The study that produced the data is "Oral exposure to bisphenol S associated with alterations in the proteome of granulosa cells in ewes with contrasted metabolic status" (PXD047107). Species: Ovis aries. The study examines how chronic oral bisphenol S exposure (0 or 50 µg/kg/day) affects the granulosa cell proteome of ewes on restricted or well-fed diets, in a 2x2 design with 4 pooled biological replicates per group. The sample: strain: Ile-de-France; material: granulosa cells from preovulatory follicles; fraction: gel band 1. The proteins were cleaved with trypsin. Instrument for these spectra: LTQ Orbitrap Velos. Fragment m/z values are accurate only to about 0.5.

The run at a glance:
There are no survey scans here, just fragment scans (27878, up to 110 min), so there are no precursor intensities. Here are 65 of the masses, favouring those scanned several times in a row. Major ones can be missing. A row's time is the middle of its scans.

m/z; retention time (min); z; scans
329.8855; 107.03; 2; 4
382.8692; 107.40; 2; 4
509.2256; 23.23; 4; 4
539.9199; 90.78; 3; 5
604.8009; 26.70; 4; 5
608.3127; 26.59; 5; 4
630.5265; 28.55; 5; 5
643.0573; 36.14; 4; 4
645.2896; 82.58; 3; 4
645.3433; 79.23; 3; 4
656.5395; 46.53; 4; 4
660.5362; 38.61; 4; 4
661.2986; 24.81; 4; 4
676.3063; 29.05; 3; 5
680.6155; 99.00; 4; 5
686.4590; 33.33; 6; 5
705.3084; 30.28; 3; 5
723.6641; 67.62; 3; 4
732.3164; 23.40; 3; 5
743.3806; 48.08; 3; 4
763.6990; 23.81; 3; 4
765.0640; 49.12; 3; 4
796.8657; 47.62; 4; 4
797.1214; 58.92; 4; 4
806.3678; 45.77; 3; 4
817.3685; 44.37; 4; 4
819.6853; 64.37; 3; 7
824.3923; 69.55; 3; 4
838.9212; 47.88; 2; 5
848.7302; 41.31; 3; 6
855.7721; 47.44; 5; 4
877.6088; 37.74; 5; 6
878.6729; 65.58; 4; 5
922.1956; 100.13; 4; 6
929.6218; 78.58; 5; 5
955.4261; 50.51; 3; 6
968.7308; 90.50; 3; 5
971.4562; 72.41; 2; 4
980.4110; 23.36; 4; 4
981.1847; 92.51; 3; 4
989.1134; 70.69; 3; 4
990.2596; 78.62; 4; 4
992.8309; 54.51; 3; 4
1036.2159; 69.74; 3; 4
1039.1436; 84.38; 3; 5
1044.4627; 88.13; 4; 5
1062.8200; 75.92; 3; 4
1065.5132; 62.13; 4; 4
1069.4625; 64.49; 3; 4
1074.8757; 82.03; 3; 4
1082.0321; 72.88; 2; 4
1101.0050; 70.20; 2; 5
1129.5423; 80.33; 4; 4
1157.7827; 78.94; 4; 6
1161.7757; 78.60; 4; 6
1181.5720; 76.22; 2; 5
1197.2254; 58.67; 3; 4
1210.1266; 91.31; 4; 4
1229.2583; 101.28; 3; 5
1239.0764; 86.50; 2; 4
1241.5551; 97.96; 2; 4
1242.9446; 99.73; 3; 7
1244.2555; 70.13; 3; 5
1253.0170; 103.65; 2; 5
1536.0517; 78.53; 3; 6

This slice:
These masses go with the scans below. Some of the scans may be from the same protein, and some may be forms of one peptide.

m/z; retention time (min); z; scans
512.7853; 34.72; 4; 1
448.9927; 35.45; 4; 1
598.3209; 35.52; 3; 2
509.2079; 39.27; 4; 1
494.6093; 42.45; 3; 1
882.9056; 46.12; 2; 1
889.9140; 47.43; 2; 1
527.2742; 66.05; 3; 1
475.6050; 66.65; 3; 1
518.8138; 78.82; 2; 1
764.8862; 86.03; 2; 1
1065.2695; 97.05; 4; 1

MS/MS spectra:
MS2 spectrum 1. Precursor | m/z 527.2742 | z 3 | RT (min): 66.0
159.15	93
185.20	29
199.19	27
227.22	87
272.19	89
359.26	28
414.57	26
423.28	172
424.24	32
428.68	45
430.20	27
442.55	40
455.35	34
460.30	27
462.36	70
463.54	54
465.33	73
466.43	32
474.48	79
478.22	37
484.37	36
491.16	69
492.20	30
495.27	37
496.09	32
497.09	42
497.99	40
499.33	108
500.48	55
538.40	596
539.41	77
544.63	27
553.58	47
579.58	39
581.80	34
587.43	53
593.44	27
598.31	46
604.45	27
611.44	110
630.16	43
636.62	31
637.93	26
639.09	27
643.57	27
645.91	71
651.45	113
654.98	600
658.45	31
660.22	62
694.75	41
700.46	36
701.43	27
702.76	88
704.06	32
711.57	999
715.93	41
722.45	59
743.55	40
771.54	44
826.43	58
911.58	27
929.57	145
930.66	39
Assignments: y3 +FTR = 423.28 | y4 +D = 538.40 | y5 +I = 651.45 | y6 +A = 722.45 | y10^2 = 611.44 | y11^2 +S = 654.98 | y12^2 +L = 711.57 | b2 +SA = 159.15 | b3 +L = 272.19 | b4 +S = 359.26 | b7 +DRL = 743.55 | b9 +DA = 929.57 | b9^2 = 465.33 | b9-H2O = 911.58 | y3 M+1 = 424.24 | y4 M+1 = 539.41 | b9 M+1 = 930.66
Ranked matches:
1. SALSDRLDAIDFTR, near certain

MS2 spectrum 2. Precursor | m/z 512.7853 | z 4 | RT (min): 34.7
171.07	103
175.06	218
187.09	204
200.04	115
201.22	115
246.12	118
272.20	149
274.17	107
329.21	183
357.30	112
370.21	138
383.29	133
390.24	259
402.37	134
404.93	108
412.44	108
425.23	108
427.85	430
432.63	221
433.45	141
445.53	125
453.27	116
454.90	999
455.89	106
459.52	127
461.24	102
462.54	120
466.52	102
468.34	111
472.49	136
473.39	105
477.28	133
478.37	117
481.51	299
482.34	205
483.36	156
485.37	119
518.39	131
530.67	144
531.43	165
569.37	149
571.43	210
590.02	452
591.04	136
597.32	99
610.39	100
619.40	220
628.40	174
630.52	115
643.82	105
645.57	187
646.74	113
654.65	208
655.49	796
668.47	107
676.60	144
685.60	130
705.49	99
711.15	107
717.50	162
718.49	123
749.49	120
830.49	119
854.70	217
Assignments: y1 +R = 175.06 | y4 +EKV = 531.43 | y5 +V = 630.52 | y6 +S = 717.50 | y7 +L = 830.49 | y10^2 +YGK = 590.02 | y11^2 +E = 654.65 | y12^2 +I = 711.15 | b5 = 628.40 | a2 = 246.12 | y2 or b2 = 274.17 | y3 or b3 = 402.37
Ranked matches:
1. C[+71.0371]VKPEIEYGKLSVEKVR, likely

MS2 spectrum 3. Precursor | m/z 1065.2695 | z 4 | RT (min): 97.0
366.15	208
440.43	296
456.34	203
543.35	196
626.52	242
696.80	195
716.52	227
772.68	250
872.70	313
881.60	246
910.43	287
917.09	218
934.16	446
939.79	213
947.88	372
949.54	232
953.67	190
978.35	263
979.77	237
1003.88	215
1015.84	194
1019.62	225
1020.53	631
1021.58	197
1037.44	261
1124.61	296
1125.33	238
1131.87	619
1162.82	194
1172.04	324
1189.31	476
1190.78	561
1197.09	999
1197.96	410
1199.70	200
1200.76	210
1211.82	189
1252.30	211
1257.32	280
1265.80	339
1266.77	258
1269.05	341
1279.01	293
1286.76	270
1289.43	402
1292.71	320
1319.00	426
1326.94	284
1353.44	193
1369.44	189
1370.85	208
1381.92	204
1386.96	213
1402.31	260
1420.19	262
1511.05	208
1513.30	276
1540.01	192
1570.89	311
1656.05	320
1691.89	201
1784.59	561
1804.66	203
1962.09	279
Assignments: no ion series assigned
Ranked matches: no peptide assigned

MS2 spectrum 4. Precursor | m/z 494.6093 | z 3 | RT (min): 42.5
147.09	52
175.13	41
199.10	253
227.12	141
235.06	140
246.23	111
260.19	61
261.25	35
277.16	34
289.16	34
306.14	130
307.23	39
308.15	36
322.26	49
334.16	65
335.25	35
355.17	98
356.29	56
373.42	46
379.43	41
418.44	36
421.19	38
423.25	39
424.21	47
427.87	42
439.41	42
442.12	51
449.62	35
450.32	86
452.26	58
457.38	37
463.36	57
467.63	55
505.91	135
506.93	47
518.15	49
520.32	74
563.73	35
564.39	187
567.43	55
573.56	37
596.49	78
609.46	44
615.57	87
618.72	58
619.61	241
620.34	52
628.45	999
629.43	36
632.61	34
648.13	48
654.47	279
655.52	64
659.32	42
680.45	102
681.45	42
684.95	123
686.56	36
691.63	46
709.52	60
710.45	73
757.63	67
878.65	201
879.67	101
Assignments: y1 +K = 147.09 | y2 +V = 246.23 | y6^2 = 379.43 | y7^2 +P = 427.87 | y9^2 +C[+57.0215]L = 564.39 | y11^2 +LQ = 684.95 | b2 +LL = 227.12 | b3 +Q = 355.17 | a2 = 199.10 | b5 or y10^2 = 628.45
Ranked matches:
1. LLQC[+57.0215]LPRPEEVK, near certain

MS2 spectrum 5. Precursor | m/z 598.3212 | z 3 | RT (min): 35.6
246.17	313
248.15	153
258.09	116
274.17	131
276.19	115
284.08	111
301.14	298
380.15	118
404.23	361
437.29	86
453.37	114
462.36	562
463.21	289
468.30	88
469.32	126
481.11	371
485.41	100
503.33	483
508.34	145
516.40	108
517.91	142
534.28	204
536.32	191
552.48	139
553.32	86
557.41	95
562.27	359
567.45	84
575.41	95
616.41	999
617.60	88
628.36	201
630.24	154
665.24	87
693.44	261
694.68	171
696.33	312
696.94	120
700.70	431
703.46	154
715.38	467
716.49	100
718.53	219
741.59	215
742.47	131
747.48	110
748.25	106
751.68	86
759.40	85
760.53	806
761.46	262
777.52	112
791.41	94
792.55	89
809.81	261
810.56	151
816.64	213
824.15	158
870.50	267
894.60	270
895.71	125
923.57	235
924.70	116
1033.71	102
Assignments: y2 +EK = 276.19 | y4 +SV = 462.36 | y5 +L = 575.41 | y6 +K = 703.46 | y8 +YG = 923.57 | y12^2 = 696.33 | b2 +C[+71.0371]V = 274.17 | b5 +KPE = 628.36 | b7 +IE = 870.50 | b13^2 = 759.40 | b14^2 +E = 824.15 | y5-H2O = 557.41 | b8-H2O^2 = 508.34 | a2 = 246.17 | y7 or y13^2 = 760.53 | y8 M+1 = 924.70
Ranked matches:
1. C[+71.0371]VKPEIEYGKLSVEK, very likely

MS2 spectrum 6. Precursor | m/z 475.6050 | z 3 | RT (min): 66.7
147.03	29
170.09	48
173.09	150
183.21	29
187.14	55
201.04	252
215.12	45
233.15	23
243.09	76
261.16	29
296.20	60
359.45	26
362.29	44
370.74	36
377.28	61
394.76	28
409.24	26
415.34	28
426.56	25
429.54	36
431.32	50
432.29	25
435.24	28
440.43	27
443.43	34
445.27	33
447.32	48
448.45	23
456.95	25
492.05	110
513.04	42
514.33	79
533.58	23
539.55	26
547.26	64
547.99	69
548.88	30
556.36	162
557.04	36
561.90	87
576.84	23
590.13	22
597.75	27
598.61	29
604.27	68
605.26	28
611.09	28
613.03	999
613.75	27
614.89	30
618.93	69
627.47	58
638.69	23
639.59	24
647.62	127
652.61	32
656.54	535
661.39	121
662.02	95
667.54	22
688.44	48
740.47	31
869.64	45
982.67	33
Assignments: y1 +K = 147.03 | y3 +TE = 377.28 | y4 +H = 514.33 | y5 +L = 627.47 | y6 +L = 740.47 | y6^2 = 370.74 | y7 +E = 869.64 | y8 +I = 982.67 | y8^2 = 492.05 | y10^2 +LE = 613.03 | y11^2 +S = 656.54 | b2 +LS = 201.04 | b4 +LE = 443.43 | y11-H2O^2 = 647.62 | b2-H2O = 183.21 | a2 = 173.09 | b5 or y9^2 = 556.36
Ranked matches:
1. LSLEIELLHTEK, near certain

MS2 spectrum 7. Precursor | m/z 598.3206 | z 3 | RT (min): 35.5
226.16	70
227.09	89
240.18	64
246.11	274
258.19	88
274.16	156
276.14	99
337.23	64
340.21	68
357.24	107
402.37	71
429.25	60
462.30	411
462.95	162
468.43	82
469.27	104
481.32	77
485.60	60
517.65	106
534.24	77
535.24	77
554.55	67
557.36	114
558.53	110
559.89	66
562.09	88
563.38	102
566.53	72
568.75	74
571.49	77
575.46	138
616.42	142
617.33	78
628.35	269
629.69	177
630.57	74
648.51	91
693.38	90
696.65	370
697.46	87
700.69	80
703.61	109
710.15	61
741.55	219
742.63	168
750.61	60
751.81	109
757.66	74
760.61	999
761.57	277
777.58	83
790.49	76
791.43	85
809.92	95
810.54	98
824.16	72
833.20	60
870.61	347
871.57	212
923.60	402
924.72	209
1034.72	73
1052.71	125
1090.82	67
Same precursor as scan 5 and at about the same time. Shared peaks include that scan's b5, b7, b14^2, y2, y5, y6, y8 and y12^2.
Assignments: y2 +EK = 276.14 | y5 +LSV = 575.46 | y6 +K = 703.61 | y8 +YG = 923.60 | y9 +E = 1052.71 | y12^2 +PEI = 696.65 | b2 +C[+71.0371]V = 274.16 | b3 +K = 402.37 | b5 +PE = 628.35 | b6 +I = 741.55 | b7 +E = 870.61 | b8^2 +Y = 517.65 | b12^2 = 710.15 | b14^2 +VE = 824.16 | y2-H2O = 258.19 | y3-H2O = 357.24 | y5-H2O = 557.36 | y9-H2O = 1034.72 | b4-H2O = 481.32 | b13-H2O^2 = 750.61 | y4 or y8^2 = 462.30 | y7 or y13^2 = 760.61 | b7 M+1 = 871.57 | y8 M+1 = 924.72
Ranked matches:
1. C[+71.0371]VKPEIEYGKLSVEK, very likely

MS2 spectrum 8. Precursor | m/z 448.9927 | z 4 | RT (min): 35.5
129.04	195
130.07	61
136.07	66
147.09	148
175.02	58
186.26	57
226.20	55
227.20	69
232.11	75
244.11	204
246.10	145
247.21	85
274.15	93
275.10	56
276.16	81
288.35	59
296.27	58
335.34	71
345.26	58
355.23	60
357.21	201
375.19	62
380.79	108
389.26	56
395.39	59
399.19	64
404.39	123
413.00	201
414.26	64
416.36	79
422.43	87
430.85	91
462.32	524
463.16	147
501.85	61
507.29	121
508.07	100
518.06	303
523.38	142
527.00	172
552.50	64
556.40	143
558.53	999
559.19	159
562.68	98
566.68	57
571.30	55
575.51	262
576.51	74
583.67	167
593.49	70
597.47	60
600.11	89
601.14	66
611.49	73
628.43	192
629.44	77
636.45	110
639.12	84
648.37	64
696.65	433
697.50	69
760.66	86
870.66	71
Same neutral mass as scan 5, at another charge and at about the same time. Recurring here: scan 5's b2, b5, b7, y2, y4, y5 and y12^2.
Assignments: y2 +EK = 276.16 | y3 +V = 375.19 | y4 +S = 462.32 | y5 +L = 575.51 | y5^2 = 288.35 | y7^2 +GK = 380.79 | y9^2 +EY = 527.00 | y10^2 +I = 583.67 | y12^2 +PE = 696.65 | b2 +C[+71.0371]V = 274.15 | b5 +KPE = 628.43 | b7 +IE = 870.66 | y3-H2O = 357.21 | y11-H2O^2 = 639.12 | a2 = 246.10 | y1 or a1 = 147.09 | y13^2 or y7 = 760.66 | immonium Y = 136.07 | y4 M+1 = 463.16 | y5 M+1 = 576.51 | b5 M+1 = 629.44
Ranked matches:
1. C[+71.0371]VKPEIEYGKLSVEK, likely

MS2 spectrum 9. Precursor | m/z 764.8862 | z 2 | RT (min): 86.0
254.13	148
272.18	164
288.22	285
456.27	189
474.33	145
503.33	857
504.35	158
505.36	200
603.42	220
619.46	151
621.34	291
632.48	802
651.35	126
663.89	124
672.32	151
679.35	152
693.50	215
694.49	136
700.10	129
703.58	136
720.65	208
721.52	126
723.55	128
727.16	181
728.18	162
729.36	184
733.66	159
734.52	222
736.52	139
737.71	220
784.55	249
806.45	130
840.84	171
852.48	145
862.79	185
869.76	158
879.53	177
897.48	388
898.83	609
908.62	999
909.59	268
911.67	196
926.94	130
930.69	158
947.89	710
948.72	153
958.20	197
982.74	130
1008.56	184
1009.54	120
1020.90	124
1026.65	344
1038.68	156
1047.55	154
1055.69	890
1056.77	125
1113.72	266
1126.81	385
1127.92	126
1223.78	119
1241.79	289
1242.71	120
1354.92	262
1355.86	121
Assignments: y2 +LR = 288.22 | y4 +SQ = 503.33 | y5 +E = 632.48 | y7 +YI = 908.62 | y8 +F = 1055.69 | y9 +A = 1126.81 | b5 = 474.33 | b6 +F = 621.34 | b7 +Y = 784.55 | b8 +I = 897.48 | b9 +E = 1026.65 | b10 +S = 1113.72 | b11 +Q = 1241.79 | b12 +L = 1354.92 | y8-NH3 = 1038.68 | b3-H2O = 272.18 | b5-H2O = 456.27 | b6-H2O = 603.42 | b8-H2O = 879.53 | b9-H2O = 1008.56 | b11-H2O = 1223.78 | y4 M+1 = 504.35 | y7 M+1 = 909.59 | b9-H2O M+1 = 1009.54 | y8 M+1 = 1056.77 | y9 M+1 = 1127.92 | b11 M+1 = 1242.71 | b12 M+1 = 1355.86
Ranked matches:
1. DSSLAFYIESQLR, near certain

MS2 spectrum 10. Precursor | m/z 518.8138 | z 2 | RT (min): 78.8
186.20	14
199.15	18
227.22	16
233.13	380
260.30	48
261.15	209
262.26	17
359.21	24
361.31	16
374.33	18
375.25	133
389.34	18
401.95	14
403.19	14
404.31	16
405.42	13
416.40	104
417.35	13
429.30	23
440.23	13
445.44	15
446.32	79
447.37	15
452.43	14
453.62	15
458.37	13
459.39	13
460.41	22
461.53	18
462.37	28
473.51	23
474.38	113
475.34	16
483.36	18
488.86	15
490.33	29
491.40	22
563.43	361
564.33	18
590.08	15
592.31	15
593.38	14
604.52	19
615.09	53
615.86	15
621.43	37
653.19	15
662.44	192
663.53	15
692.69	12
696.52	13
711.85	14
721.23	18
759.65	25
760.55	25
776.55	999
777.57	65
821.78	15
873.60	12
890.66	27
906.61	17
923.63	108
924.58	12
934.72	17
Assignments: y2 +IK = 260.30 | y3 +V = 359.21 | y4 +G = 416.40 | y5 +F = 563.43 | y6 +V = 662.44 | y7 +N = 776.55 | y8 +F = 923.63 | y8^2 = 462.37 | b2 +IF = 261.15 | b3 +N = 375.25 | b4 +V = 474.38 | b5 +F = 621.43 | b8 +GVI = 890.66 | a2 = 233.13 | a4 = 446.32 | y4 M+1 = 417.35 | b4 M+1 = 475.34 | y5 M+1 = 564.33 | y6 M+1 = 663.53 | y8 M+1 = 924.58
Ranked matches:
1. IFNVFGVIK, near certain

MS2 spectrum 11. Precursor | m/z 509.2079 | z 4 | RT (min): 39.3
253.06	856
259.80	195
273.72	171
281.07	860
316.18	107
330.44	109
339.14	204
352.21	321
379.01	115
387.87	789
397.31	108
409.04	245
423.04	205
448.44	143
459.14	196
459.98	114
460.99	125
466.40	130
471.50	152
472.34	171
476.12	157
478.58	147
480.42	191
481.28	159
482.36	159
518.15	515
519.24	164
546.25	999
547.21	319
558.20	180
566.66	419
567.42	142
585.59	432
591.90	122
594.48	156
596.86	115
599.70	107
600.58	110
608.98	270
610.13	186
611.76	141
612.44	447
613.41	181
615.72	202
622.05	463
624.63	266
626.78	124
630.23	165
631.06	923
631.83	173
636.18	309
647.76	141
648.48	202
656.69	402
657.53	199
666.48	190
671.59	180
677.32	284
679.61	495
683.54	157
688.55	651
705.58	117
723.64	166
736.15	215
Assignments: no ion series assigned
Ranked matches: unidentified

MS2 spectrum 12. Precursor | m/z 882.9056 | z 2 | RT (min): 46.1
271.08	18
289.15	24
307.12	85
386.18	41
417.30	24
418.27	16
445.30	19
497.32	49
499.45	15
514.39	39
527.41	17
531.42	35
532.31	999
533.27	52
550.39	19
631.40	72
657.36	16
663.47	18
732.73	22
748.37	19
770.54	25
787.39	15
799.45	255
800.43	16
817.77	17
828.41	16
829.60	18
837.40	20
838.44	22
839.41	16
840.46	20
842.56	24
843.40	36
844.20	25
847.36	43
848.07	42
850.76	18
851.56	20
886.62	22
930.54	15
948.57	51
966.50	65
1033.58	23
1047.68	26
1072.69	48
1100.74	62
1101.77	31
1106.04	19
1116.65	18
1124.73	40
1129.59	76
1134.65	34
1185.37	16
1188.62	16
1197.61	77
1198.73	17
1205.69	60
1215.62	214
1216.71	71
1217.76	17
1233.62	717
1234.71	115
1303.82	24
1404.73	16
Assignments: y2 +C[+57.0215]K = 307.12 | y4 +PQ = 532.31 | y5 +V = 631.40 | y7 +PA = 799.45 | y8 +S = 886.62 | y9 +W = 1072.69 | y10 +G = 1129.59 | y12 +SS = 1303.82 | b9 = 966.50 | b11 +PA = 1134.65 | b12 +V = 1233.62 | y2-H2O = 289.15 | y3-H2O = 417.30 | y4-H2O = 514.39 | b5-H2O = 531.42 | b9-H2O = 948.57 | b12-H2O = 1215.62 | a12 = 1205.69 | y4 M+1 = 533.27 | y7 M+1 = 800.43 | b12 M+1 = 1234.71
Ranked matches:
1. LSC[+57.0215]TSSGWSPAVPQC[+57.0215]K, near certain

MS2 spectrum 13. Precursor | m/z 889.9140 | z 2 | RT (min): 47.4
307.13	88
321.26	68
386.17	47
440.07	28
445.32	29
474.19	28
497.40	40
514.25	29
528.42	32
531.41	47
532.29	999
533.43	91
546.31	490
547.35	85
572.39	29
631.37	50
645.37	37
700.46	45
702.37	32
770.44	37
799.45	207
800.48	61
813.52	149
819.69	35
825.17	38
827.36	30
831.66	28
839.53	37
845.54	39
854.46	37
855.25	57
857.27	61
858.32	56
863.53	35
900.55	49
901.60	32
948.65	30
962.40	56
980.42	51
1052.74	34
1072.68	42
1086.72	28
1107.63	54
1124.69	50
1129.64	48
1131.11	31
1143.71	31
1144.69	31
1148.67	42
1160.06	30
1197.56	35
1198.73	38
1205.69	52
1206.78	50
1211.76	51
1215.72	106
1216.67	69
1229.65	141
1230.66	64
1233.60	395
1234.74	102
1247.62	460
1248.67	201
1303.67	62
Relative to scan 12, the neutral mass is about 14.02 Da heavier. Recurring here: that scan's y2, y4, y5, y7, y9, y10 and y12. Moved by the same mass: scan 12's b9 to 980.42, b11 to 1148.67, b12 to 1247.62.
Assignments: y2 +C[+57.0215]K = 307.13 | y4 +PQ = 532.29 | y5 +V = 631.37 | y6 +A = 702.37 | y7 +P = 799.45 | y9 +WS = 1072.68 | y10 +G = 1129.64 | y12 +SS = 1303.67 | b9 = 980.42 | b11 +PA = 1148.67 | b12 +V = 1247.62 | y4-H2O = 514.25 | b9-H2O = 962.40 | b12-H2O = 1229.65 | y4 M+1 = 533.43 | y7 M+1 = 800.48 | b12-H2O M+1 = 1230.66 | b12 M+1 = 1248.67
Ranked matches:
1. LSC[+71.0371]TSSGWSPAVPQC[+57.0215]K, likely

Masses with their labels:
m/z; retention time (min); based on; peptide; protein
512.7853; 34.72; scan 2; C[+71.0371]VKPEIEYGKLSVEKVR (uncertain); C4BPA, if the peptide is right
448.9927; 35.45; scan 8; C[+71.0371]VKPEIEYGKLSVEK (uncertain); C4BPA, if the peptide is right
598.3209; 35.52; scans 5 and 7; C[+71.0371]VKPEIEYGKLSVEK; C4BPA
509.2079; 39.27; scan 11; unlabelled; -
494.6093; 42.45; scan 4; LLQC[+57.0215]LPRPEEVK; C4BPA
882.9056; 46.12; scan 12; LSC[+57.0215]TSSGWSPAVPQC[+57.0215]K; C4BPA
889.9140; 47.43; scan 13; LSC[+71.0371]TSSGWSPAVPQC[+57.0215]K (uncertain); C4BPA, if the peptide is right
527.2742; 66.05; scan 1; SALSDRLDAIDFTR; Transferrin receptor protein 1 (A0A836D7H4)
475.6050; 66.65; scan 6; LSLEIELLHTEK; C4BPA
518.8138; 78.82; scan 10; IFNVFGVIK; Transferrin receptor protein 1 (A0A836D7H4)
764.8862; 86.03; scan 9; DSSLAFYIESQLR; Transferrin receptor protein 1 (A0A836D7H4)
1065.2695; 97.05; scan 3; unlabelled; -

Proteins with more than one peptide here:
- Scans 1, 9 and 10: 3 peptides of Transferrin receptor protein 1 (JEQ12_001447, A0A836D7H4). These scans cover residues 399-412, 432-444 and 658-666 of its 1032 residues.
- Scans 4, 5, 6, 7 and 12: 4 peptides of Complement component 4 binding protein alpha (C4BPA, A0AC11EDG7). These scans cover residues 488-503, 506-520, 577-588 and 596-607 of its 617 residues. Scans 2, 8 and 13 may belong here too.